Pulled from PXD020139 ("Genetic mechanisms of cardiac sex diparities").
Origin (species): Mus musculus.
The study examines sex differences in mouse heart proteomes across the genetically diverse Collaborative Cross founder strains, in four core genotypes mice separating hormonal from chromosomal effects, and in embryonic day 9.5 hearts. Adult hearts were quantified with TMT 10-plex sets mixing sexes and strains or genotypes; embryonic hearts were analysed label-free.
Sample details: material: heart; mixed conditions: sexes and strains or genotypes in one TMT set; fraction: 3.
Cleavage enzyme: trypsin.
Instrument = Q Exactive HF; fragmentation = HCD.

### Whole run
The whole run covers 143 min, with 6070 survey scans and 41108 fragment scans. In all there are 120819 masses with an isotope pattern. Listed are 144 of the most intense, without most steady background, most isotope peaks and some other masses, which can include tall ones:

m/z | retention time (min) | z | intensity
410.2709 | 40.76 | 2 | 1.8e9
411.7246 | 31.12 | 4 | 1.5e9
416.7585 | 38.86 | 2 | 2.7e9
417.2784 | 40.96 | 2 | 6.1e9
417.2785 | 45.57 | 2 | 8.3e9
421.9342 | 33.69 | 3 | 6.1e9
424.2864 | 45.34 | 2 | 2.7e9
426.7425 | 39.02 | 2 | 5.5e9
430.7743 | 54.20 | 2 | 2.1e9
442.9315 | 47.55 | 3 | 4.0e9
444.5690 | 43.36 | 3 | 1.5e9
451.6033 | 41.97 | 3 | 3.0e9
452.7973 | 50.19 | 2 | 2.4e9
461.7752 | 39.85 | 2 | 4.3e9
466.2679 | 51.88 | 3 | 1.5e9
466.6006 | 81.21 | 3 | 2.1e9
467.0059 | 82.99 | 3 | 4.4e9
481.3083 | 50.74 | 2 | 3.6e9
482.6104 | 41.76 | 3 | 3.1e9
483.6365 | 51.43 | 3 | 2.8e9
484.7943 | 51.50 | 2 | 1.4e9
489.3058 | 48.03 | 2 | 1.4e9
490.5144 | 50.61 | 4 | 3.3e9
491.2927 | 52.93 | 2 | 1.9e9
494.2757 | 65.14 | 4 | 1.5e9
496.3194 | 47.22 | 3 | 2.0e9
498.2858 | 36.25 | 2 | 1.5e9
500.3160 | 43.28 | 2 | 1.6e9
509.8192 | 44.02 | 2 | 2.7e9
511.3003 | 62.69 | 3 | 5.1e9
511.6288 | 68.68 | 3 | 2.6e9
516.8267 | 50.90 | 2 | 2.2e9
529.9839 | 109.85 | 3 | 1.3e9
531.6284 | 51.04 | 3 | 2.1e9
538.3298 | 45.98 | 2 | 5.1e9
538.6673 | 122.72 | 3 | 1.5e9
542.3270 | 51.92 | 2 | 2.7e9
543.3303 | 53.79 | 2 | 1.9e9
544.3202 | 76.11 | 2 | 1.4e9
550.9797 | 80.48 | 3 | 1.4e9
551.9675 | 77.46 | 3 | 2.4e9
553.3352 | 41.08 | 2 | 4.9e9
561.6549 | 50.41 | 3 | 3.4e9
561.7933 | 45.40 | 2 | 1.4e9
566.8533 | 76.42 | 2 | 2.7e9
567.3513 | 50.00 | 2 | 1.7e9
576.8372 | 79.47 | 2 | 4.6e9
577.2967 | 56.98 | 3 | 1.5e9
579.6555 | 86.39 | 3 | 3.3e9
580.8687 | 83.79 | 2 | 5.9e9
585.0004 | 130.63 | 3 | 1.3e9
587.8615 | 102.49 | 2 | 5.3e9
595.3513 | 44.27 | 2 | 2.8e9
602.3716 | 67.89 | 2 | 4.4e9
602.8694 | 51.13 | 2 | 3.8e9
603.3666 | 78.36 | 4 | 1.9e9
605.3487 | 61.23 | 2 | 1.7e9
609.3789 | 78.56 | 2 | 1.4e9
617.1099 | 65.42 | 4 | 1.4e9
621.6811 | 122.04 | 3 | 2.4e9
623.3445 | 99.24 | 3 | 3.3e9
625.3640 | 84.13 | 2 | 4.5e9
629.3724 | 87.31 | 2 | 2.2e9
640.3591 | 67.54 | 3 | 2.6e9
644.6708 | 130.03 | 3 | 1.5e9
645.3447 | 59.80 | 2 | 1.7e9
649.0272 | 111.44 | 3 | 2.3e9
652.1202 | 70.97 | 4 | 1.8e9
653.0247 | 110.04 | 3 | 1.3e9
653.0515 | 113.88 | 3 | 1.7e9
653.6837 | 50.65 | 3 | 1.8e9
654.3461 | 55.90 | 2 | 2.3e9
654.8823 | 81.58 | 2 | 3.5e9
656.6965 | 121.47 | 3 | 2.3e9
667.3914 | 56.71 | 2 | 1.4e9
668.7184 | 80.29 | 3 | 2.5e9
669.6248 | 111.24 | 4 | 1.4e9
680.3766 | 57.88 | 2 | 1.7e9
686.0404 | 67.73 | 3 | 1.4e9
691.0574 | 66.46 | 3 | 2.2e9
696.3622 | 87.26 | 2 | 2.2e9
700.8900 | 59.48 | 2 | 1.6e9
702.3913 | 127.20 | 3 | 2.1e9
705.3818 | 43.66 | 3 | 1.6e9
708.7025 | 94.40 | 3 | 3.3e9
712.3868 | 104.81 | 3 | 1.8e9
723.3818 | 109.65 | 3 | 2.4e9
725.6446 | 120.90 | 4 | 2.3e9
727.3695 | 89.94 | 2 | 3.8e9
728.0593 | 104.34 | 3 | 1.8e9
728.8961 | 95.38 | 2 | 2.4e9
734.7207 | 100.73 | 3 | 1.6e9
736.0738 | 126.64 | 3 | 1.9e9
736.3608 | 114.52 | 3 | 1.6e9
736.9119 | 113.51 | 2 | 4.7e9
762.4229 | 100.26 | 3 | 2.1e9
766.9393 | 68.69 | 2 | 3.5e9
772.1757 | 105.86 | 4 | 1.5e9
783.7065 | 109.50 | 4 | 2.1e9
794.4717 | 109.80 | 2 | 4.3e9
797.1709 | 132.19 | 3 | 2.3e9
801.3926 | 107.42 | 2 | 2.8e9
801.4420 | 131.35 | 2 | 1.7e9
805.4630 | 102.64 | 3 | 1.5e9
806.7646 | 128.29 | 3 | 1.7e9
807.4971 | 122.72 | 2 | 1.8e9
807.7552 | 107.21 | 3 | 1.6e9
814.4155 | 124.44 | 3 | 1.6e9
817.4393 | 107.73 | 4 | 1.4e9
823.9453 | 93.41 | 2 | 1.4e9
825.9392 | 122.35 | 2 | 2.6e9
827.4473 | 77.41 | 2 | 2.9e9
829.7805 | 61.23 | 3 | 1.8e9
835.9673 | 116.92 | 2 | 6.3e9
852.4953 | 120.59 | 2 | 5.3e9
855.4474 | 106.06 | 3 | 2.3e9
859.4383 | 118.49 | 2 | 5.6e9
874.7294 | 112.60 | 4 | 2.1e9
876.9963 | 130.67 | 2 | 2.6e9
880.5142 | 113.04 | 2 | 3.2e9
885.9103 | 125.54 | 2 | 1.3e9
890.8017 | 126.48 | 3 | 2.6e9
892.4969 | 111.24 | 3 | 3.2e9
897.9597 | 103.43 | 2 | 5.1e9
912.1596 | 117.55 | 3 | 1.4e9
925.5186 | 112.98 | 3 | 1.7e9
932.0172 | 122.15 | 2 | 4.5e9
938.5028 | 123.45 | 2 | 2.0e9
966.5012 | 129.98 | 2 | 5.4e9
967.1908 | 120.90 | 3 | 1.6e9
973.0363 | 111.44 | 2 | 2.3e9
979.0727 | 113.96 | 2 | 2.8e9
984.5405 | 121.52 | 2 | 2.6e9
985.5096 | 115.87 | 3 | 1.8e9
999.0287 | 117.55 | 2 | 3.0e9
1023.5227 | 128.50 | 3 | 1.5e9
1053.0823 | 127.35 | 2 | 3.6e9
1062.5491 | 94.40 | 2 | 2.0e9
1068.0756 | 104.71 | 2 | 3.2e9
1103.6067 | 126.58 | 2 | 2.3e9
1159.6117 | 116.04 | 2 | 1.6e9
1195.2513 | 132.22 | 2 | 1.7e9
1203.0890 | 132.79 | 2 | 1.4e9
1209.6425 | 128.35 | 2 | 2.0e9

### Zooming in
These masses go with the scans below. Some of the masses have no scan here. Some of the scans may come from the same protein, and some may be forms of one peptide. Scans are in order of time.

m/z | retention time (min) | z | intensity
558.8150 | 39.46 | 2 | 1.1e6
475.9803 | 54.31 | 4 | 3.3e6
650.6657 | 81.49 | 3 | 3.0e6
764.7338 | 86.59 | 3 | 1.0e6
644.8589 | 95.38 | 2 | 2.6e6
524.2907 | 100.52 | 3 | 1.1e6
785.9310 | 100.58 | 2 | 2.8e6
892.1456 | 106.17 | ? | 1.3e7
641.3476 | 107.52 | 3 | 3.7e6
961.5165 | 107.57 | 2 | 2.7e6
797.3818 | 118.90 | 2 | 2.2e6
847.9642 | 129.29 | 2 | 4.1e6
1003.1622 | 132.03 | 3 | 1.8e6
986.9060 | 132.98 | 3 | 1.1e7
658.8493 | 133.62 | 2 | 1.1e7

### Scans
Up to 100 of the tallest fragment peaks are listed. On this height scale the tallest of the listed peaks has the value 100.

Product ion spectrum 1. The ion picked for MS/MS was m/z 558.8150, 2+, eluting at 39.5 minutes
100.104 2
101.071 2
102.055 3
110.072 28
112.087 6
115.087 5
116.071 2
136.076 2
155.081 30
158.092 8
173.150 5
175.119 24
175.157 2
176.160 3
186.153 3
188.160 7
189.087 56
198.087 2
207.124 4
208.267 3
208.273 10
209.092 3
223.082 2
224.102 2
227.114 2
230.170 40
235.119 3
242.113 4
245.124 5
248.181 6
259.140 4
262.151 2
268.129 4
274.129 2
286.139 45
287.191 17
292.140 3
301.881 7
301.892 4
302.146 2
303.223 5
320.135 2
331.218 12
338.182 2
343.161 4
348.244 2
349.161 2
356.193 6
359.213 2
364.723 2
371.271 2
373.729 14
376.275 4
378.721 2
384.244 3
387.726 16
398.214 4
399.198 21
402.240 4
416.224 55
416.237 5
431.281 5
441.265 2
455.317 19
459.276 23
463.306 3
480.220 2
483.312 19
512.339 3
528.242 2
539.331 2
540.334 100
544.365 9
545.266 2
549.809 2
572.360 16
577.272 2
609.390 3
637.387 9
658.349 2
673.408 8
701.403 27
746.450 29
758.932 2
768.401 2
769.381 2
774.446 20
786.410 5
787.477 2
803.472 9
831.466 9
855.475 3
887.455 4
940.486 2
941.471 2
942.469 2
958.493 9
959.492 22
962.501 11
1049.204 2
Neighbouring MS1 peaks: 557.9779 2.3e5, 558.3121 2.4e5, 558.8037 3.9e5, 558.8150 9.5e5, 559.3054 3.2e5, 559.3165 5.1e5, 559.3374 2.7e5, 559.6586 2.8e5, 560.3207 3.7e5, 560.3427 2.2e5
Annotation:
| m/z | ion |
|---|---|
| 175.119 | y1 +R |
| 262.151 | y2 +S |
| 416.224 | y4 +PG |
| 545.266 | y5 +E |
| 658.349 | y6 +I |
| 786.410 | y7 +Q |
| 331.218 | b1 +(+229.16)-T |
| 459.276 | b2 +Q |
| 572.360 | b3 +I |
| 701.403 | b4 +E |
| 855.475 | b6 +PG |
| 158.092 | y1-NH3 |
| 245.124 | y2-NH3 |
| 302.146 | y3-NH3 |
| 398.214 | y4-H2O |
| 399.198 | y4-NH3 |
| 528.242 | y5-NH3 |
| 768.401 | y7-H2O |
| 769.381 | y7-NH3 |
| 441.265 | b2-H2O |
| 303.223 | a1 |
| 431.281 | a2 |
| 544.365 | a3 |
| 673.408 | a4 |
| 549.809 | precursor-H2O(2+) |
| 224.102 | int(PGS-H2O) |
| 242.113 | int(PGS) |
| 101.071 | imm. Q |
| 102.055 | imm. E |
| 112.087 | imm. R-NH3 |
| 230.170 | whole tag |
Proposed sequence: (+229.16)-TQIEPGSR
How sure: 0.99

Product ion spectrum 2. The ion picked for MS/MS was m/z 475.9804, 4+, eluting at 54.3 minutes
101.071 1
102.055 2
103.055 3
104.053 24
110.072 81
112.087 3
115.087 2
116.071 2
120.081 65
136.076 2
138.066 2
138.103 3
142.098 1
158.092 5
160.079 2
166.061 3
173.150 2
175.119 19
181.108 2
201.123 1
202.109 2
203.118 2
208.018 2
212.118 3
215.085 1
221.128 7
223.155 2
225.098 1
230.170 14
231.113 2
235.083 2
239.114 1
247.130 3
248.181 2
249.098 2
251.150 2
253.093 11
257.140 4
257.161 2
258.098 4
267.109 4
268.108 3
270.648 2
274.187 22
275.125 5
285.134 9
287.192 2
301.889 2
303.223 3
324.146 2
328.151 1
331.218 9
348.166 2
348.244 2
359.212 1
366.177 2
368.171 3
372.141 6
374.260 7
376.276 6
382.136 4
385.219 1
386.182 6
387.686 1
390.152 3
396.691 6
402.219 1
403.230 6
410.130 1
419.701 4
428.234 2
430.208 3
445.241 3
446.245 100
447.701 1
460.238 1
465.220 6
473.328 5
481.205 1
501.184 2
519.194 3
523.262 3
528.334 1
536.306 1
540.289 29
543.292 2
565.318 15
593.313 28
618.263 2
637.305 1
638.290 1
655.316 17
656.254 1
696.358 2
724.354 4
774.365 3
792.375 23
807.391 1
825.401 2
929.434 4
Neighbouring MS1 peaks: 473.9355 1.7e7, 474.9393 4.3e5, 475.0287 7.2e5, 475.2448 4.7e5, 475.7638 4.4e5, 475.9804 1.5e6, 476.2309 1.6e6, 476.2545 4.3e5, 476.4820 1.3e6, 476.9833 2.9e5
Annotation:
| m/z | ion |
|---|---|
| 175.119 | y1 +R |
| 274.187 | y2 +V |
| 403.230 | y3 +E |
| 540.289 | y4 +H |
| 270.648 | y4(2+) |
| 655.316 | y5 +D |
| 792.375 | y6 +H |
| 396.691 | y6(2+) |
| 929.434 | y7 +H |
| 465.220 | y7(2+) |
| 331.218 | b1 +(+229.16)-T |
| 446.245 | b2 +D |
| 593.313 | b3 +F |
| 724.354 | b4 +M |
| 825.401 | b5 +T |
| 158.092 | y1-NH3 |
| 257.161 | y2-NH3 |
| 385.219 | y3-H2O |
| 523.262 | y4-NH3 |
| 637.305 | y5-H2O |
| 638.290 | y5-NH3 |
| 774.365 | y6-H2O |
| 387.686 | y6-H2O(2+) |
| 428.234 | b2-H2O |
| 807.391 | b5-H2O |
| 303.223 | a1 |
| 565.318 | a3 |
| 696.358 | a4 |
| 225.098 | int(HD-CO) |
| 239.114 | int(HE-CO) |
| 247.130 | int(HH-CO) |
| 249.098 | int(HE-H2O) |
| 253.093 | int(HD) |
| 257.140 | int(FH-CO) |
| 267.109 | int(HE) |
| 275.125 | int(HH) |
| 285.134 | int(FH) |
| 348.166 | int(HEV-H2O) |
| 366.177 | int(HEV) |
| 368.171 | int(TFH-H2O) |
| 382.136 | int(DHE) |
| 386.182 | int(TFH) |
| 390.152 | int(HHD) |
| 481.205 | int(DHEV) |
| 519.194 | int(HDHE) |
| 102.055 | imm. E |
| 104.053 | imm. M |
| 110.072 | imm. H |
| 112.087 | imm. R-NH3 |
| 120.081 | imm. F |
| 230.170 | whole tag |
Proposed sequence: (+229.16)-TDFMTFHHDHEVR
How sure: 0.99

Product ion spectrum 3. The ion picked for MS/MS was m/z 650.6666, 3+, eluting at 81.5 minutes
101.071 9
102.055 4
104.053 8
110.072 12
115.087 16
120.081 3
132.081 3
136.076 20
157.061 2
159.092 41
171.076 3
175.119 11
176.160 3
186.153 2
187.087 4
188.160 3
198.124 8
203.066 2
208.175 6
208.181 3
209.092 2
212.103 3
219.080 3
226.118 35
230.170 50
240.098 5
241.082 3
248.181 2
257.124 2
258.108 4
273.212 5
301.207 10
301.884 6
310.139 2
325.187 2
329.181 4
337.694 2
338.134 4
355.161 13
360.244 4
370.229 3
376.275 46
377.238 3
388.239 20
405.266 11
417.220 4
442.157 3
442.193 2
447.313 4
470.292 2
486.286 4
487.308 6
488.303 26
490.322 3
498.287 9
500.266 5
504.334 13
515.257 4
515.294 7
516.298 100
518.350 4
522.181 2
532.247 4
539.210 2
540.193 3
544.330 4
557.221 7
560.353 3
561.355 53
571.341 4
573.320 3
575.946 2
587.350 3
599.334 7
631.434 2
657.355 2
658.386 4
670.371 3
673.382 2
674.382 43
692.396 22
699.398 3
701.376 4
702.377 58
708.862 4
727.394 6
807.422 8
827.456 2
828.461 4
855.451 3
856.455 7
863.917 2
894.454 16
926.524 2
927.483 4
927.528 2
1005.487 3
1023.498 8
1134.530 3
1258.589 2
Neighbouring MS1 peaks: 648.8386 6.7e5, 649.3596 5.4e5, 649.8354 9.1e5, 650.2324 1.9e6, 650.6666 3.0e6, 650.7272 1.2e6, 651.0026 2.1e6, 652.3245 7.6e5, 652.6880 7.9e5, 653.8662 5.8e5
Annotation:
| m/z | ion |
|---|---|
| 376.275 | y1 +K(+229.16) |
| 504.334 | y2 +Q |
| 561.355 | y3 +G |
| 692.396 | y4 +M |
| 807.422 | y5 +D |
| 894.454 | y6 +S |
| 1023.498 | y7 +E |
| 301.207 | b1 +(+229.16)-A |
| 388.239 | b2 +S |
| 516.298 | b3 +Q |
| 702.377 | b4 +W |
| 927.483 | b6 +PQ |
| 1258.589 | b9 +ESD |
| 487.308 | y2-NH3 |
| 544.330 | y3-NH3 |
| 674.382 | y4-H2O |
| 1005.487 | y7-H2O |
| 1134.530 | y8-NH3 |
| 370.229 | b2-H2O |
| 498.287 | b3-H2O |
| 273.212 | a1 |
| 360.244 | a2 |
| 488.303 | a3 |
| 198.124 | int(PQ-CO) |
| 203.066 | int(SD) |
| 226.118 | int(PQ) |
| 240.098 | int(QE-H2O) |
| 258.108 | int(QE) |
| 355.161 | int(PQE) |
| 442.193 | int(PQES) |
| 557.221 | int(PQESD) |
| 101.071 | imm. Q |
| 102.055 | imm. E |
| 104.053 | imm. M |
| 159.092 | imm. W |
| 230.170 | whole tag |
Proposed sequence: (+229.16)-ASQWPQESDMGQK(+229.16)
How sure: 0.99

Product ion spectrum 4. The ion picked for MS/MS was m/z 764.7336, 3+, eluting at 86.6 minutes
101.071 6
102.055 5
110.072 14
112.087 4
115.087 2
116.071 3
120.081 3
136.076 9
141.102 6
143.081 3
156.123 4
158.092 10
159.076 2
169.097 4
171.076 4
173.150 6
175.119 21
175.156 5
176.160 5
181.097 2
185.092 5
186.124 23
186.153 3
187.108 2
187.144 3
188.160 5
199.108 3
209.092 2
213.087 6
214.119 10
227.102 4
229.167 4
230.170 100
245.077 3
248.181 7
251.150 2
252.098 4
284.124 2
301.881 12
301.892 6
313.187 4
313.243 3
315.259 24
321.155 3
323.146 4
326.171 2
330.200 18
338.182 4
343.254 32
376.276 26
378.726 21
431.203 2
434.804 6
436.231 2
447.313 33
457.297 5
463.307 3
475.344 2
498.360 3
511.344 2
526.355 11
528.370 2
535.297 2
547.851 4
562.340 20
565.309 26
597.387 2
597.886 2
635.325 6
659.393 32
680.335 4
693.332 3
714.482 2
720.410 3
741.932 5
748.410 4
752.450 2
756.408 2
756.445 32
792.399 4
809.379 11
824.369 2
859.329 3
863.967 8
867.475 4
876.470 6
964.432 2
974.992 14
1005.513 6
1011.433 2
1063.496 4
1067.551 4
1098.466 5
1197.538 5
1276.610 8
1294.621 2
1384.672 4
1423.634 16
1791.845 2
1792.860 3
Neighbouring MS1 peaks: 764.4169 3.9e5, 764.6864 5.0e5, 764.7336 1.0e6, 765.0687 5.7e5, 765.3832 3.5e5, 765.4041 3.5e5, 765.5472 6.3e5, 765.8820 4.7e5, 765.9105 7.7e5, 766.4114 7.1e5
Annotation:
| m/z | ion |
|---|---|
| 376.276 | y1 +K(+229.16) |
| 447.313 | y2 +A |
| 562.340 | y3 +D |
| 659.393 | y4 +P |
| 330.200 | y4(2+) |
| 756.445 | y5 +P |
| 378.726 | y5(2+) |
| 214.119 | b2 +NV |
| 313.187 | b3 +V |
| 635.325 | b6 +GQH |
| 748.410 | b7 +L |
| 876.470 | b8 +Q |
| 1005.513 | b9 +E |
| 1294.621 | b12 +MGT |
| 867.475 | y6-H2O |
| 1276.610 | b12-H2O |
| 186.124 | a2 |
| 720.410 | a7 |
| 284.124 | int(PDA) |
| 323.146 | int(GQH) |
| 436.231 | int(GQHL) |
| 101.071 | imm. Q |
| 102.055 | imm. E |
| 110.072 | imm. H |
| 230.170 | whole tag |
Proposed sequence: NVVGQHLQEMGTIEPPDAK(+229.16)
How sure: 0.99

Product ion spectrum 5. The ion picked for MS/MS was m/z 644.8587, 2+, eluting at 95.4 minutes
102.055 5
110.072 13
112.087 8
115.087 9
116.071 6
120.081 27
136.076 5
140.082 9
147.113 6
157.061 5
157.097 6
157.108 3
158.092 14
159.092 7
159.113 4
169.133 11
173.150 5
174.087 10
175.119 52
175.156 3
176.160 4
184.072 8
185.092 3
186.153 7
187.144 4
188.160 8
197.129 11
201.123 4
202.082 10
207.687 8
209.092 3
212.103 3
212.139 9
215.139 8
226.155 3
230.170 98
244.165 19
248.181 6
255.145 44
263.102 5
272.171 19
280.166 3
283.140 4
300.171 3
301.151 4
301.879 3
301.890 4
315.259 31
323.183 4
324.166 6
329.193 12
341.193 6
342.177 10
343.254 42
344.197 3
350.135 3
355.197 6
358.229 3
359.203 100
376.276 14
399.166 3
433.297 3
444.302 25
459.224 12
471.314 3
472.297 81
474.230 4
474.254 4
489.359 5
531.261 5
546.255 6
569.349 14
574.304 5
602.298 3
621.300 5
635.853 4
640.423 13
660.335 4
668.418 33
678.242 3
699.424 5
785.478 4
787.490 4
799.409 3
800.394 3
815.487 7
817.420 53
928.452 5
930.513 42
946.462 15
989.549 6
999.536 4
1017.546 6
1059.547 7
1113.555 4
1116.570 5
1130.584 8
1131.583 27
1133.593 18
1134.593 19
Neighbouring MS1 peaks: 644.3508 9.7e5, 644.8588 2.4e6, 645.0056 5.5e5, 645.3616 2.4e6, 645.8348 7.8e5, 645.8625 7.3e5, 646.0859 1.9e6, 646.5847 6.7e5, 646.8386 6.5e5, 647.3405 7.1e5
Annotation:
| m/z | ion |
|---|---|
| 175.119 | y1 +R |
| 272.171 | y2 +P |
| 359.203 | y3 +S |
| 474.230 | y4 +D |
| 621.300 | y5 +F |
| 817.420 | y7 +PV |
| 946.462 | y8 +E |
| 343.254 | b1 +(+229.16)-L |
| 472.297 | b2 +E |
| 569.349 | b3 +P |
| 668.418 | b4 +V |
| 815.487 | b5 +F |
| 930.513 | b6 +D |
| 1017.546 | b7 +S |
| 157.108 | y1-H2O |
| 158.092 | y1-NH3 |
| 255.145 | y2-NH3 |
| 341.193 | y3-H2O |
| 342.177 | y3-NH3 |
| 799.409 | y7-H2O |
| 800.394 | y7-NH3 |
| 928.452 | y8-H2O |
| 999.536 | b7-H2O |
| 315.259 | a1 |
| 444.302 | a2 |
| 640.423 | a4 |
| 787.490 | a5 |
| 989.549 | a7 |
| 635.853 | precursor-H2O(2+) |
| 157.097 | int(SP-CO) |
| 169.133 | int(PV-CO) |
| 185.092 | int(SP) |
| 197.129 | int(PV) |
| 263.102 | int(FD) |
| 344.197 | int(PVF) |
| 350.135 | int(FDS) |
| 459.224 | int(PVFD) |
| 546.255 | int(PVFDS) |
| 102.055 | imm. E |
| 112.087 | imm. R-NH3 |
| 120.081 | imm. F |
| 230.170 | whole tag |
Proposed sequence: (+229.16)-LEPVFDSPR
How sure: 0.99

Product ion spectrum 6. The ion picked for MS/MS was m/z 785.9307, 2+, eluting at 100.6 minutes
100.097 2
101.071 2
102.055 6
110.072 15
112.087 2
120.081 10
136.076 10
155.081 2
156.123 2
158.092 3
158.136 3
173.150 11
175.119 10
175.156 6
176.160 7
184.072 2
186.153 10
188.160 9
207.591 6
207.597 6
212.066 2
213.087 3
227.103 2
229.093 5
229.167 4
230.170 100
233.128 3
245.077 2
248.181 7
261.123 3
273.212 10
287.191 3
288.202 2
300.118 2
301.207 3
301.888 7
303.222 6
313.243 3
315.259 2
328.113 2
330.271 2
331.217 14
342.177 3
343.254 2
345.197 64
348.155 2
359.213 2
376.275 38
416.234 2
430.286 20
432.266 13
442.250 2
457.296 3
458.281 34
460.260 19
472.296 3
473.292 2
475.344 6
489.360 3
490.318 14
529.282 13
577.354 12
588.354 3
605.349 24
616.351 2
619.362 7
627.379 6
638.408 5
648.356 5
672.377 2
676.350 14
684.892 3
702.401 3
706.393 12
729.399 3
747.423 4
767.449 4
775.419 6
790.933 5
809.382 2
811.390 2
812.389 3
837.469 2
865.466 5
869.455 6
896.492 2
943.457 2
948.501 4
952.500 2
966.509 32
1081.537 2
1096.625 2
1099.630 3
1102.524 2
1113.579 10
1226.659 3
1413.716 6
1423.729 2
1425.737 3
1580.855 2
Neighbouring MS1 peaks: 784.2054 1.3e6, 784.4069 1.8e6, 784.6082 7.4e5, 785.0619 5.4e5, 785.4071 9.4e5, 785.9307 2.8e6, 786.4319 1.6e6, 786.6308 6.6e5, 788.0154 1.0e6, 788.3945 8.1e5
Annotation:
| m/z | ion |
|---|---|
| 376.275 | y1 +K(+229.16) |
| 490.318 | y2 +N |
| 619.362 | y3 +E |
| 706.393 | y4 +S |
| 869.455 | y5 +Y |
| 966.509 | y6 +P |
| 1113.579 | y7 +F |
| 1226.659 | y8 +I |
| 345.197 | b1 +(+229.16)-D |
| 458.281 | b2 +I |
| 605.349 | b3 +F |
| 702.401 | b4 +P |
| 865.466 | b5 +Y |
| 952.500 | b6 +S |
| 1081.537 | b7 +E |
| 473.292 | y2-NH3 |
| 948.501 | y6-H2O |
| 430.286 | a2 |
| 577.354 | a3 |
| 837.469 | a5 |
| 233.128 | int(PY-CO) |
| 261.123 | int(PY) |
| 348.155 | int(PYS) |
| 102.055 | imm. E |
| 120.081 | imm. F |
| 136.076 | imm. Y |
| 230.170 | whole tag |
Proposed sequence: (+229.16)-DIFPYSENK(+229.16)
How sure: 0.99

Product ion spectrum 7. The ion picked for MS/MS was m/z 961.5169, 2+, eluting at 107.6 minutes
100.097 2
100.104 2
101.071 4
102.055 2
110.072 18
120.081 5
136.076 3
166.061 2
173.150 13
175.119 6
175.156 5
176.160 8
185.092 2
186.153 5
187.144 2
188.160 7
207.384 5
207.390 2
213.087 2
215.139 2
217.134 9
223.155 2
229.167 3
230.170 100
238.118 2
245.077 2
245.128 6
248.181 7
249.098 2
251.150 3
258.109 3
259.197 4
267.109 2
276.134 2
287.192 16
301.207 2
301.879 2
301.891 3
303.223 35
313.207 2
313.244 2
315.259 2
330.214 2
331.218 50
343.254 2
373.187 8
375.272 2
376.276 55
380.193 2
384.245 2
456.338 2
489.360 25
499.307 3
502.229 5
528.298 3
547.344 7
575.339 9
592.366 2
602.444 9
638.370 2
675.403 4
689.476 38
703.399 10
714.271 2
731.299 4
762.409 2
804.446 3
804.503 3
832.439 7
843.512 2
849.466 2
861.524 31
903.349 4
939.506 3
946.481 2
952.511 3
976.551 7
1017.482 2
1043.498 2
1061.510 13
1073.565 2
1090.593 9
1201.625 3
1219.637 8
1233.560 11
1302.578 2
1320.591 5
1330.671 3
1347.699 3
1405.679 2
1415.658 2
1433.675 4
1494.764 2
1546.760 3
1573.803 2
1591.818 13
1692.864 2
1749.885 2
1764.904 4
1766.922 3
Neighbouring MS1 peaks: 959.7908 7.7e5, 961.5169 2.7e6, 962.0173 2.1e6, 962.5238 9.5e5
Annotation:
| m/z | ion |
|---|---|
| 376.276 | y1 +K(+229.16) |
| 489.360 | y2 +L |
| 602.444 | y3 +L |
| 689.476 | y4 +S |
| 804.503 | y5 +D |
| 861.524 | y6 +G |
| 976.551 | y7 +D |
| 1090.593 | y8 +N |
| 1219.637 | y9 +E |
| 1347.699 | y10 +Q |
| 1494.764 | y11 +F |
| 1591.818 | y12 +P |
| 331.218 | b1 +(+229.16)-T |
| 575.339 | b3 +PF |
| 703.399 | b4 +Q |
| 832.439 | b5 +E |
| 946.481 | b6 +N |
| 1061.510 | b7 +D |
| 1233.560 | b9 +GD |
| 1320.591 | b10 +S |
| 1433.675 | b11 +L |
| 1546.760 | b12 +L |
| 843.512 | y6-H2O |
| 1073.565 | y8-NH3 |
| 1201.625 | y9-H2O |
| 1330.671 | y10-NH3 |
| 1573.803 | y12-H2O |
| 1043.498 | b7-H2O |
| 1302.578 | b10-H2O |
| 1415.658 | b11-H2O |
| 303.223 | a1 |
| 547.344 | a3 |
| 675.403 | a4 |
| 804.446 | a5 |
| 1405.679 | a11 |
| 952.511 | precursor-H2O(2+) |
| 217.134 | int(PF-CO) |
| 245.128 | int(PF) |
| 258.109 | int(QE) |
| 276.134 | int(FQ) |
| 373.187 | int(PFQ) |
| 502.229 | int(PFQE) |
| 731.299 | int(PFQEND) |
| 101.071 | imm. Q |
| 102.055 | imm. E |
| 120.081 | imm. F |
| 230.170 | whole tag |
Proposed sequence: (+229.16)-TPFQENDGDSLLK(+229.16)
How sure: 0.99

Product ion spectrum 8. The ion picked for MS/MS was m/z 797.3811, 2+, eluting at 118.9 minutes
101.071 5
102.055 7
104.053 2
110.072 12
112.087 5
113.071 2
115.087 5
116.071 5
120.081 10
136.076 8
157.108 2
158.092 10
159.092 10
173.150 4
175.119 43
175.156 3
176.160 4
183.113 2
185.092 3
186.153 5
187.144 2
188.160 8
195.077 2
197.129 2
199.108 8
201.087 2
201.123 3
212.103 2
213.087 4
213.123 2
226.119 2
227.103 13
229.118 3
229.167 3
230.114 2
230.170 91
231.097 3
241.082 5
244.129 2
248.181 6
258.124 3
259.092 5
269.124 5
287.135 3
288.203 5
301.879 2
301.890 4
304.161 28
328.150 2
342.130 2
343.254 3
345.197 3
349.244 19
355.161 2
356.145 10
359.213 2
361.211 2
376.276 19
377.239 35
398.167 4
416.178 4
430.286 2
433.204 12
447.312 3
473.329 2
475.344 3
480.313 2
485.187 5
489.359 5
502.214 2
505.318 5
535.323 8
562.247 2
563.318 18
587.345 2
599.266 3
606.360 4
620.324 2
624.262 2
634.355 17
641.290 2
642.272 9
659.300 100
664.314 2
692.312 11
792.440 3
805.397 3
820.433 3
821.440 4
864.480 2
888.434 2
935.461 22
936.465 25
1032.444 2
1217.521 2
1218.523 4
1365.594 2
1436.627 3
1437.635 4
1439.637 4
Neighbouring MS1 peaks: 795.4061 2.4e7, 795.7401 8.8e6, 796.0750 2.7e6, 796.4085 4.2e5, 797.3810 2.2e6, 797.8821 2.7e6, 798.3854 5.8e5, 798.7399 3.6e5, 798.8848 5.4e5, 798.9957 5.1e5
Annotation:
| m/z | ion |
|---|---|
| 175.119 | y1 +R |
| 304.161 | y2 +E |
| 433.204 | y3 +E |
| 562.247 | y4 +E |
| 659.300 | y5 +P |
| 1217.521 | y9 |
| 377.239 | b1 +(+229.16)-F |
| 563.318 | b2 +W |
| 634.355 | b3 +A |
| 820.433 | b4 +W |
| 935.461 | b5 +D |
| 157.108 | y1-H2O |
| 158.092 | y1-NH3 |
| 287.135 | y2-NH3 |
| 416.178 | y3-NH3 |
| 641.290 | y5-H2O |
| 642.272 | y5-NH3 |
| 349.244 | a1 |
| 535.323 | a2 |
| 606.360 | a3 |
| 792.440 | a4 |
| 185.092 | int(DP-CO) |
| 199.108 | int(PE-CO) |
| 213.087 | int(DP) |
| 227.103 | int(PE) |
| 231.097 | int(EE-CO) |
| 241.082 | int(EE-H2O) |
| 258.124 | int(WA) |
| 259.092 | int(EE) |
| 342.130 | int(DPE) |
| 356.145 | int(PEE) |
| 485.187 | int(PEEE) |
| 102.055 | imm. E |
| 112.087 | imm. R-NH3 |
| 120.081 | imm. F |
| 159.092 | imm. W |
| 230.170 | whole tag |
| 936.465 | b5 M+1 |
Proposed sequence: (+229.16)-FWAWDPEEER
How sure: 0.99

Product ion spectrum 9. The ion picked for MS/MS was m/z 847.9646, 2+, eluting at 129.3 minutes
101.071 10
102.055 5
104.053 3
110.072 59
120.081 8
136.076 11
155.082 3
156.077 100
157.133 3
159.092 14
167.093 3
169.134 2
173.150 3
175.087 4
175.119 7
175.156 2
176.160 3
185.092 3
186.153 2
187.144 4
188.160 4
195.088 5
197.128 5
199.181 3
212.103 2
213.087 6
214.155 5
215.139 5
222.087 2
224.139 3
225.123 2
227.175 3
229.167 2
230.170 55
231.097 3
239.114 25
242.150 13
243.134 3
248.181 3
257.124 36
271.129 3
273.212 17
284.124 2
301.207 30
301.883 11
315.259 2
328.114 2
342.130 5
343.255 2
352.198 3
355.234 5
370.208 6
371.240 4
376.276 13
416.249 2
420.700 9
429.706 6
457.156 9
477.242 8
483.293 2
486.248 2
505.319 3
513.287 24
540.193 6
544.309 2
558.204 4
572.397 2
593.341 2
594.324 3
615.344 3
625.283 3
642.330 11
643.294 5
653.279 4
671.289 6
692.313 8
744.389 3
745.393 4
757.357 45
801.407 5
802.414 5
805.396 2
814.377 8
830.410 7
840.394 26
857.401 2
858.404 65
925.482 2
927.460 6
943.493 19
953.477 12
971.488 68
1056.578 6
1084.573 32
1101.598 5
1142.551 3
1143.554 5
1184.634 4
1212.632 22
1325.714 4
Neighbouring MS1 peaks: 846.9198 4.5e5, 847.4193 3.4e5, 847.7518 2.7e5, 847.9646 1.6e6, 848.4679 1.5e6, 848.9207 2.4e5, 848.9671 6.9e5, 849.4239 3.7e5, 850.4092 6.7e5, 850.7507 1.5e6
Annotation:
| m/z | ion |
|---|---|
| 156.077 | y1 +H |
| 257.124 | y2 +T |
| 370.208 | y3 +L |
| 483.293 | y4 +L |
| 301.207 | b1 +(+229.16)-A |
| 513.287 | b3 +PD |
| 642.330 | b4 +E |
| 757.357 | b5 +D |
| 858.404 | b6 +T |
| 971.488 | b7 +L |
| 1084.573 | b8 +I |
| 1212.632 | b9 +Q |
| 1325.714 | b10 +L |
| 239.114 | y2-H2O |
| 352.198 | y3-H2O |
| 593.341 | y5-H2O |
| 594.324 | y5-NH3 |
| 840.394 | b6-H2O |
| 953.477 | b7-H2O |
| 273.212 | a1 |
| 830.410 | a6 |
| 943.493 | a7 |
| 1056.578 | a8 |
| 1184.634 | a9 |
| 185.092 | int(PD-CO) |
| 187.144 | int(TL-CO) |
| 197.128 | int(TL-H2O) |
| 199.181 | int(LI-CO) |
| 213.087 | int(PD) |
| 214.155 | int(IQ-CO) |
| 215.139 | int(TL) |
| 227.175 | int(LI) |
| 242.150 | int(IQ) |
| 342.130 | int(PDE) |
| 355.234 | int(LIQ) |
| 457.156 | int(PDED) |
| 558.204 | int(PDEDT) |
| 671.289 | int(PDEDTL) |
| 101.071 | imm. Q |
| 102.055 | imm. E |
| 110.072 | imm. H |
| 230.170 | whole tag |
Proposed sequence: (+229.16)-APDEDTLIQLLTH
How sure: 0.99

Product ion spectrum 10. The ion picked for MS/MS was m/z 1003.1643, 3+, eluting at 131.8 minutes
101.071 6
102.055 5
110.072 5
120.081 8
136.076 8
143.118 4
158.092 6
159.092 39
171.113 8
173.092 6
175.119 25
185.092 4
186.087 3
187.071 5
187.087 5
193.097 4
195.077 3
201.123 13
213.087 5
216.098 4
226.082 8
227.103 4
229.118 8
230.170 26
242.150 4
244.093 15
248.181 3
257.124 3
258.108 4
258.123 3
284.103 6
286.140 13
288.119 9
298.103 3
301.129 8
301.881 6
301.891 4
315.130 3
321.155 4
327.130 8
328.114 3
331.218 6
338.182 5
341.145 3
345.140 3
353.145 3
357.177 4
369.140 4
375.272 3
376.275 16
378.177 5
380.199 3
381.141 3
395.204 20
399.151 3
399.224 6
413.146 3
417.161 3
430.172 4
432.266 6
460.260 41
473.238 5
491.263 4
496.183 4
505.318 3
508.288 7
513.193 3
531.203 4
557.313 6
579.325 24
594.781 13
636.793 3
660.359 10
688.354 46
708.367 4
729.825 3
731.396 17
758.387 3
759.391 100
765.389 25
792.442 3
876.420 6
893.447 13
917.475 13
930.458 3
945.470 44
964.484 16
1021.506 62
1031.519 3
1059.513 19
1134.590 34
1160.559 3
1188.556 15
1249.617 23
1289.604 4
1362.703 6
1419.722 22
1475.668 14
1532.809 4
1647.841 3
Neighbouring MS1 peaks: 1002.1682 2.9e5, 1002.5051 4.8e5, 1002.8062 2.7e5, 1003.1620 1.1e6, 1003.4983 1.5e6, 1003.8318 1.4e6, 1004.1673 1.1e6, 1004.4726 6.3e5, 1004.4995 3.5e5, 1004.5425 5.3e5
Annotation:
| m/z | ion |
|---|---|
| 175.119 | y1 +R |
| 338.182 | y2 +Y |
| 395.204 | y3 +G |
| 508.288 | y4 +L |
| 579.325 | y5 +A |
| 708.367 | y6 +E |
| 765.389 | y7 +G |
| 893.447 | y8 +Q |
| 964.484 | y9 +A |
| 1021.506 | y10 +G |
| 1134.590 | y11 +I |
| 1249.617 | y12 +D |
| 1362.703 | y13 +L |
| 1419.722 | y14 +G |
| 1532.809 | y15 +L |
| 1647.841 | y16 +D |
| 1160.559 | y22(2+) |
| 331.218 | b1 +(+229.16)-T |
| 460.260 | b2 +E |
| 557.313 | b3 +P |
| 688.354 | b4 +M |
| 759.391 | b5 +A |
| 945.470 | b6 +W |
| 1059.513 | b7 +N |
| 1188.556 | b8 +E |
| 1289.604 | b9 +T |
| 1475.668 | b11 +AD |
| 158.092 | y1-NH3 |
| 321.155 | y2-NH3 |
| 378.177 | y3-NH3 |
| 491.263 | y4-NH3 |
| 876.420 | y8-NH3 |
| 758.387 | y15-NH3(2+) |
| 432.266 | a2 |
| 660.359 | a4 |
| 731.396 | a5 |
| 917.475 | a6 |
| 1031.519 | a7 |
| 143.118 | int(LG-CO) |
| 171.113 | int(LG) |
| 173.092 | int(TA) |
| 186.087 | int(QG) |
| 187.071 | int(AD) |
| 201.123 | int(DL-CO) |
| 216.098 | int(NE-CO) |
| 226.082 | int(NE-H2O) |
| 227.103 | int(EP) |
| 229.118 | int(DL) |
| 242.150 | int(IGA) |
| 244.093 | int(NE) |
| 257.124 | int(GAQ) |
| 258.108 | int(GEA) |
| 258.123 | int(AW) |
| 286.140 | int(DLG) |
| 288.119 | int(TAD) |
| 301.129 | int(WN) |
| 315.130 | int(QGE) |
| 327.130 | int(NET-H2O) |
| 345.140 | int(NET) |
| 357.177 | int(ADLG) |
| 399.224 | int(DLGL) |
| 417.161 | int(ETAD) |
| 430.172 | int(WNE) |
| 101.071 | imm. Q |
| 102.055 | imm. E |
| 136.076 | imm. Y |
| 159.092 | imm. W |
| 230.170 | whole tag |
Proposed sequence: (+229.16)-TEPMAWNETADLGLDIGAQGEALGYR
How sure: 0.99

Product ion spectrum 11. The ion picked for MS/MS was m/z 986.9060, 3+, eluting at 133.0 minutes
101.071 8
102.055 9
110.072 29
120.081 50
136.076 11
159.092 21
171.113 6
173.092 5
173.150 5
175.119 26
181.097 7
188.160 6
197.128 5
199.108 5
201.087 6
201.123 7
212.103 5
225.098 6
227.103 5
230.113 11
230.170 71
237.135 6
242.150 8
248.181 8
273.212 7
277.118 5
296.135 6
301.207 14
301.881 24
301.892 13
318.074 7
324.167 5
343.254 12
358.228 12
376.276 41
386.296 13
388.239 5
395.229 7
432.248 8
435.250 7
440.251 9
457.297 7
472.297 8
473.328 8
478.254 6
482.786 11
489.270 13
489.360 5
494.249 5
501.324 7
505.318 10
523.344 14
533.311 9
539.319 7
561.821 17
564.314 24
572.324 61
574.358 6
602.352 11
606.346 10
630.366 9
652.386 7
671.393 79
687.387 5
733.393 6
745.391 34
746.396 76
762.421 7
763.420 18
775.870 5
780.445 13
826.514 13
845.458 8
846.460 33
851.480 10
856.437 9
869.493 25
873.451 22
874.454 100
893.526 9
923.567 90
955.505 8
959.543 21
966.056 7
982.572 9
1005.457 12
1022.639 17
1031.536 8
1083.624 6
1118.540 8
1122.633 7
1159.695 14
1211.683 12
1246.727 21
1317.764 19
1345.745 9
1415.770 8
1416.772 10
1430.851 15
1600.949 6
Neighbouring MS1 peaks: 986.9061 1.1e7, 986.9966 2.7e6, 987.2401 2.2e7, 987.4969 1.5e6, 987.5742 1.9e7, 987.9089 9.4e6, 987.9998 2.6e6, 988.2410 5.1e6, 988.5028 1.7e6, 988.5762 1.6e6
Annotation:
| m/z | ion |
|---|---|
| 826.514 | y7 |
| 923.567 | y8 +P |
| 1022.639 | y9 +V |
| 1159.695 | y10 +H |
| 1246.727 | y11 +S |
| 1317.764 | y12 +A |
| 1430.851 | y13 +L |
| 1600.949 | y15 +GI |
| 358.228 | b1 +(+229.16)-Q |
| 457.297 | b2 +V |
| 572.324 | b3 +D |
| 671.393 | b4 +V |
| 869.493 | b6 +PT |
| 982.572 | b7 +L |
| 1083.624 | b8 +T |
| 1211.683 | b10 +GA |
| 1415.770 | b12 +FG |
| 851.480 | b6-H2O |
| 1122.633 | b9-H2O |
| 212.103 | int(TGA-H2O) |
| 230.113 | int(TGA) |
| 296.135 | int(ASH) |
| 324.167 | int(SHV) |
| 440.251 | int(PTLQ) |
| 539.319 | int(PTLQV) |
| 101.071 | imm. Q |
| 110.072 | imm. H |
| 120.081 | imm. F |
| 230.170 | whole tag |
| 1416.772 | b12 M+1 |
Proposed sequence: (+229.16)-QVDVPTLTGAFGILASHVPTLQVLRP
How sure: 0.99

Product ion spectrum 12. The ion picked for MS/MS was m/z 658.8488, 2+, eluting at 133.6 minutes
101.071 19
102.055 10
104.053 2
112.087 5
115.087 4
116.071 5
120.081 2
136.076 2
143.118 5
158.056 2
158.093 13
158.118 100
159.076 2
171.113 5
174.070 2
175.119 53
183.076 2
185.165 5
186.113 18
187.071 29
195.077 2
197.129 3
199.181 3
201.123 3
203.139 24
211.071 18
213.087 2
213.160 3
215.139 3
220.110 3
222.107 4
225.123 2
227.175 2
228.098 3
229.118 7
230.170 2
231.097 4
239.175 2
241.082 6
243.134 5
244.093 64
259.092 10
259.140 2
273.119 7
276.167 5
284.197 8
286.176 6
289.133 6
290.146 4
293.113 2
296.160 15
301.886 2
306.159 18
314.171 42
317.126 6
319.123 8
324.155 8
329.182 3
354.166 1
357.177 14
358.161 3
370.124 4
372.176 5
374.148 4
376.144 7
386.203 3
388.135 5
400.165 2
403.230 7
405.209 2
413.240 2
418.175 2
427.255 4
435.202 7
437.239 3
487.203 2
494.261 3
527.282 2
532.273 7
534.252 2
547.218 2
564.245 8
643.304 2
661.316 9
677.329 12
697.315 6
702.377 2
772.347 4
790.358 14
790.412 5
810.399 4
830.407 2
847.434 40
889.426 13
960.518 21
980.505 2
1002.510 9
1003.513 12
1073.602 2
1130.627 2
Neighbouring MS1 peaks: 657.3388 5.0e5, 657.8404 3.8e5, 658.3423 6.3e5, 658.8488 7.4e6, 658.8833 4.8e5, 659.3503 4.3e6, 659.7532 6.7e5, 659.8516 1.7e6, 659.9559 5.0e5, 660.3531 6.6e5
Annotation: none made
Proposed sequence: unassigned

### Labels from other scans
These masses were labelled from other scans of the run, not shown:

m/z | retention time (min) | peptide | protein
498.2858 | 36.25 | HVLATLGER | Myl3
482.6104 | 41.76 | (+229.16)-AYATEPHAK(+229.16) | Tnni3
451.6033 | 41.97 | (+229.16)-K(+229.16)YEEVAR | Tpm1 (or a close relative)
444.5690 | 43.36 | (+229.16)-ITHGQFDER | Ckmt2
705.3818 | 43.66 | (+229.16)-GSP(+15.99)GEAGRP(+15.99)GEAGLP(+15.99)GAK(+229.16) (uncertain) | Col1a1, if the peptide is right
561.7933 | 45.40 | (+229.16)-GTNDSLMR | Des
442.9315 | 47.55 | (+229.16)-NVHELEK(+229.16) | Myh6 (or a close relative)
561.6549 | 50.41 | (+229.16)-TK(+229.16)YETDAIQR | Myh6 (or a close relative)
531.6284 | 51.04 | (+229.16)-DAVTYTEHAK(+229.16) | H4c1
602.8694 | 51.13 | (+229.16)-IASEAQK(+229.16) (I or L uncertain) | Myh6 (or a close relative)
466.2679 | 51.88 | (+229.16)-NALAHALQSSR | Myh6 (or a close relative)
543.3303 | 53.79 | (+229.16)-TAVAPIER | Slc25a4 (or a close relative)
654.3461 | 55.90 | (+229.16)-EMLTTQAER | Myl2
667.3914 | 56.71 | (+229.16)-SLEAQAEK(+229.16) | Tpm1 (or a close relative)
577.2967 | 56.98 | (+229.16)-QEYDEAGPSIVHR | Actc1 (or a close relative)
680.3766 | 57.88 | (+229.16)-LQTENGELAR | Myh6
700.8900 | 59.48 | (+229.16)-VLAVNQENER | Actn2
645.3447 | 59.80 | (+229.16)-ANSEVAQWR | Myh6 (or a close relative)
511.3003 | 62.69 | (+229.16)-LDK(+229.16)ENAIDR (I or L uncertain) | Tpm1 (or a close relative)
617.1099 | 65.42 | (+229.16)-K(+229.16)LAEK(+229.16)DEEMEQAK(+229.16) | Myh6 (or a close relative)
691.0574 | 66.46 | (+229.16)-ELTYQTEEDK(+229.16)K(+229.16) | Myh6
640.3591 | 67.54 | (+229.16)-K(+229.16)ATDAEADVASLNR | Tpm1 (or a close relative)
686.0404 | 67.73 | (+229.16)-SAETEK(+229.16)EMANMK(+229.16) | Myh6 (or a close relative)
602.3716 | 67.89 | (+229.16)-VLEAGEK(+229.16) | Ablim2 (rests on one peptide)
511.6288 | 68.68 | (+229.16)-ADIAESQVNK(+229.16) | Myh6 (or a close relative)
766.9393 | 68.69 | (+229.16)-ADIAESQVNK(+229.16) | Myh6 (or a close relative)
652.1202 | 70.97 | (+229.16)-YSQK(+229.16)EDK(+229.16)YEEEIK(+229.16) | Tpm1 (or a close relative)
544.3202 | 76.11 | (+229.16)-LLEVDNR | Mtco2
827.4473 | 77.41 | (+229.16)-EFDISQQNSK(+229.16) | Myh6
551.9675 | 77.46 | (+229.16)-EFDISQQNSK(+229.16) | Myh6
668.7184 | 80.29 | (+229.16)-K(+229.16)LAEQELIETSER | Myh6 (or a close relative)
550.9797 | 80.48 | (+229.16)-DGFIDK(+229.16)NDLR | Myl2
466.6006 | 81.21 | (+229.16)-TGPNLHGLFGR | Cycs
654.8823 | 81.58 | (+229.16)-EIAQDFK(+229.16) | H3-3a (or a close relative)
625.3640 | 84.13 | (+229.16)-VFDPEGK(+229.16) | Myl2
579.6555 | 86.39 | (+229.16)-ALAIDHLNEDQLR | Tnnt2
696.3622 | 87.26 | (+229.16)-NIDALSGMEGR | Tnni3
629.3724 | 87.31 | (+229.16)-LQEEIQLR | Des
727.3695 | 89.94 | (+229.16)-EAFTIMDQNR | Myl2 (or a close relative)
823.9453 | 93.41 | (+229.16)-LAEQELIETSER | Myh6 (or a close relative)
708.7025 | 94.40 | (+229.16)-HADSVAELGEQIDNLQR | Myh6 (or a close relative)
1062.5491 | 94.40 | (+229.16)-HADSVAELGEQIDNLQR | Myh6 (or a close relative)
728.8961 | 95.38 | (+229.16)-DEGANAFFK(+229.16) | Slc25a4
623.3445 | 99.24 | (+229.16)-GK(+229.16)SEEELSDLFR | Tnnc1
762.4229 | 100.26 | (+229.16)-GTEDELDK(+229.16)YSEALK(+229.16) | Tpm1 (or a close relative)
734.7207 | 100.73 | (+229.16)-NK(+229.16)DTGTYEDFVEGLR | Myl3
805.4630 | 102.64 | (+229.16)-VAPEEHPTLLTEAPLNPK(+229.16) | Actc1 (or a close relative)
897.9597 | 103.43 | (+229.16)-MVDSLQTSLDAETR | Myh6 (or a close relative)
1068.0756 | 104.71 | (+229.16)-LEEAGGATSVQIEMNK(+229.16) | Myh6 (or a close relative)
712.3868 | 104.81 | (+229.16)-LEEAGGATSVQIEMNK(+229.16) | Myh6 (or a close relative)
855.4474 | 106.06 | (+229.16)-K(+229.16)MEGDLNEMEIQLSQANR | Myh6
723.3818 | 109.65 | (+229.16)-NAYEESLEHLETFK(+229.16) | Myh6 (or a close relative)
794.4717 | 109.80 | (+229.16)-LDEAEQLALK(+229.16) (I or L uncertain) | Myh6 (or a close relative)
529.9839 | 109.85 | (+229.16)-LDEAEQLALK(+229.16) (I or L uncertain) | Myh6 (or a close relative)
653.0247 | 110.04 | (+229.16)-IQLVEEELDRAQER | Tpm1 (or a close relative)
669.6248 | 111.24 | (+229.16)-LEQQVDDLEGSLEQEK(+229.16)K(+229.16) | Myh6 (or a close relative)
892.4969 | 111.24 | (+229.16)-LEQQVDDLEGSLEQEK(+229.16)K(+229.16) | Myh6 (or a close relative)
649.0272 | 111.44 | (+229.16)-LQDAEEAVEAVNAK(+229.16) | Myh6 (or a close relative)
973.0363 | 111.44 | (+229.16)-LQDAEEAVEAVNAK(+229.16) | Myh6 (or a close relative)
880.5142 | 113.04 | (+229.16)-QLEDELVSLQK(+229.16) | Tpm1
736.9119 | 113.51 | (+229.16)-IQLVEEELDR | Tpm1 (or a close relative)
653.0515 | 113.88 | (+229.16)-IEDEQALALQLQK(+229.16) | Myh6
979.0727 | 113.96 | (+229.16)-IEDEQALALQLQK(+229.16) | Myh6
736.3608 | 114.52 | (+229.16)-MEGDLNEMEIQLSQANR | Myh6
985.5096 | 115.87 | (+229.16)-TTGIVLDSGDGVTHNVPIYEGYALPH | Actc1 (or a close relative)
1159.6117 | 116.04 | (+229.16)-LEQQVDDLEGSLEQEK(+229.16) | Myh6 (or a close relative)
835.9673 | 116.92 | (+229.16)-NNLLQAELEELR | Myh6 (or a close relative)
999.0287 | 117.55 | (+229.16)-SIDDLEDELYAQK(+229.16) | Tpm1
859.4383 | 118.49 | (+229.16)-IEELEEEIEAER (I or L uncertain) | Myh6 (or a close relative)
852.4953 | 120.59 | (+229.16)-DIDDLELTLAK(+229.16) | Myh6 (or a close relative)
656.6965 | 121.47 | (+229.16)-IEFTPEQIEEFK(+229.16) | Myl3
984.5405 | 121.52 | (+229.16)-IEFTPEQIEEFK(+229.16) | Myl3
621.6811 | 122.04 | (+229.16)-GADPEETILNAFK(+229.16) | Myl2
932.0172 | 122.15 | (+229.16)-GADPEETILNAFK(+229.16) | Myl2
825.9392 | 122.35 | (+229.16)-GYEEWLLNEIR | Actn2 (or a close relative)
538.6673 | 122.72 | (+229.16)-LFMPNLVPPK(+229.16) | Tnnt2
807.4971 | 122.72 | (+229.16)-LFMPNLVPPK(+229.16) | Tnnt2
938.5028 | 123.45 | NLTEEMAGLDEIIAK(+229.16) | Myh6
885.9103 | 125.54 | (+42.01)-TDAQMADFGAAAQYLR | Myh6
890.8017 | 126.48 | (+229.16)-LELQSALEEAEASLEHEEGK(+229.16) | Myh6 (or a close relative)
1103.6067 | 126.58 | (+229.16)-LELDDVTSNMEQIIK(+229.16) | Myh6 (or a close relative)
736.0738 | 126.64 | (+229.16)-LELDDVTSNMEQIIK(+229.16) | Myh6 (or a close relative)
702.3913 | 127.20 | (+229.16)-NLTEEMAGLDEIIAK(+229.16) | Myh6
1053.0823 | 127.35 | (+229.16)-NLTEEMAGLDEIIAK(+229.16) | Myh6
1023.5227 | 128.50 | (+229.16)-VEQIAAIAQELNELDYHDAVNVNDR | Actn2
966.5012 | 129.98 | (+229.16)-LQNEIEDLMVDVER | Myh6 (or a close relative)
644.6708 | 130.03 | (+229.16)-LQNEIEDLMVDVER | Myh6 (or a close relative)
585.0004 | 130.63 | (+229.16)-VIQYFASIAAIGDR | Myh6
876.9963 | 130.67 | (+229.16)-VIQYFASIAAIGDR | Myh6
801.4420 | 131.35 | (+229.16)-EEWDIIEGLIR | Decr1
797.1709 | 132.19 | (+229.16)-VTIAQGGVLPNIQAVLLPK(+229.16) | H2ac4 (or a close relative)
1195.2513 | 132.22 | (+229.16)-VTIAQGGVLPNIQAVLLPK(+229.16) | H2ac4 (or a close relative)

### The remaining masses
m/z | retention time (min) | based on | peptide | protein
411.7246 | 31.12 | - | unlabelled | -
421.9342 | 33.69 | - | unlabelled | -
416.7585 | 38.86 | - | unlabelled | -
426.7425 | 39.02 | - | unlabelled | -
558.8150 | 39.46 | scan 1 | (+229.16)-TQIEPGSR | Ptrh2
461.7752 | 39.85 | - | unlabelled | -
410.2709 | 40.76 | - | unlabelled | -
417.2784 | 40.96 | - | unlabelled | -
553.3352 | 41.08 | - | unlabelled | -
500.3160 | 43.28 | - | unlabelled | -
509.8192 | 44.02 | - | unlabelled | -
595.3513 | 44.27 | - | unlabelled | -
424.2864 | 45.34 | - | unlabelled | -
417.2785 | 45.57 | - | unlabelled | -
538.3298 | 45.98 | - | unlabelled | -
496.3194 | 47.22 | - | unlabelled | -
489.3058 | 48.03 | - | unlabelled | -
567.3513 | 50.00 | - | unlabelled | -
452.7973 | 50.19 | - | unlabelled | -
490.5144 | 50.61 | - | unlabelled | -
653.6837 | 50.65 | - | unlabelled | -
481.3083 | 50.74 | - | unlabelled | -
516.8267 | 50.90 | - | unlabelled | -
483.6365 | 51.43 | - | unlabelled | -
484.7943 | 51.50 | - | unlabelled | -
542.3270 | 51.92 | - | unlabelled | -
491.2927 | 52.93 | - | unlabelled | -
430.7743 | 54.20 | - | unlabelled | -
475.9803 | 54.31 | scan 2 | (+229.16)-TDFMTFHHDHEVR | Sun1
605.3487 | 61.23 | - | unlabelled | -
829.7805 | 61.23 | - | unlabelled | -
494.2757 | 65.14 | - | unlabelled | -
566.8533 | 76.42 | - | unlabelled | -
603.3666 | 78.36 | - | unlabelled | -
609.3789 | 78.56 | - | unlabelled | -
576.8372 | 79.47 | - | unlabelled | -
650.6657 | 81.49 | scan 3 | (+229.16)-ASQWPQESDMGQK(+229.16) | Sun1
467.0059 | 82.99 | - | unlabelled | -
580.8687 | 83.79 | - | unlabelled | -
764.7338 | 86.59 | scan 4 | NVVGQHLQEMGTIEPPDAK(+229.16) | Sun1
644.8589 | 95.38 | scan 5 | (+229.16)-LEPVFDSPR | Sun1
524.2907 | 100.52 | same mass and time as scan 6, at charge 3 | (+229.16)-DIFPYSENK(+229.16) | Psip1
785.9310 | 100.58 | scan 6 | (+229.16)-DIFPYSENK(+229.16) | Psip1
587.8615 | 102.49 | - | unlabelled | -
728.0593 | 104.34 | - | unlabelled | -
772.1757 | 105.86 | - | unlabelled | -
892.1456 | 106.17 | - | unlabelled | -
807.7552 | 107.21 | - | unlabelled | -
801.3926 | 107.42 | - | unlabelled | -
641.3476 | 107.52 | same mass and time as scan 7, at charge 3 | (+229.16)-TPFQENDGDSLLK(+229.16) | Limch1
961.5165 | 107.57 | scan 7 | (+229.16)-TPFQENDGDSLLK(+229.16) | Limch1
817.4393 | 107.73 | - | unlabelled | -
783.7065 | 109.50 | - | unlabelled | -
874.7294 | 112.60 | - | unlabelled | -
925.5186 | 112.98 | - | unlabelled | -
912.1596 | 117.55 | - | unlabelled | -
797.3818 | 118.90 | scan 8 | (+229.16)-FWAWDPEEER | Limch1
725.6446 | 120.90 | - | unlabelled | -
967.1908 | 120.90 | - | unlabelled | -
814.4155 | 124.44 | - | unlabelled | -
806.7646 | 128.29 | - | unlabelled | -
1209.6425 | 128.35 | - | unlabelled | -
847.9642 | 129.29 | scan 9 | (+229.16)-APDEDTLIQLLTH | Ptrh2
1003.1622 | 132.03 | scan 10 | (+229.16)-TEPMAWNETADLGLDIGAQGEALGYR | Ctnnb1
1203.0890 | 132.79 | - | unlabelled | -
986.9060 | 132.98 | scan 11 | (+229.16)-QVDVPTLTGAFGILASHVPTLQVLRP | Atp5f1d
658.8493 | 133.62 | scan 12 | unlabelled | -

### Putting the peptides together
- Scans 1 and 9: 2 peptides of Peptidyl-tRNA hydrolase 2, mitochondrial (Ptrh2, Q8R2Y8). These scans cover residues 122-134 and 151-158 of its 181 residues.
- Scans 2, 3, 4 and 5: 4 peptides of SUN domain-containing protein 1 (Sun1, Q9D666). These scans cover residues 42-50, 481-493 and 538-569 of its 913 residues.
- Scans 7 and 8: 2 peptides of LIM and calponin homology domains-containing protein 1 (Limch1, Q3UH68). These scans cover residues 765-774 and 874-886 of its 1057 residues.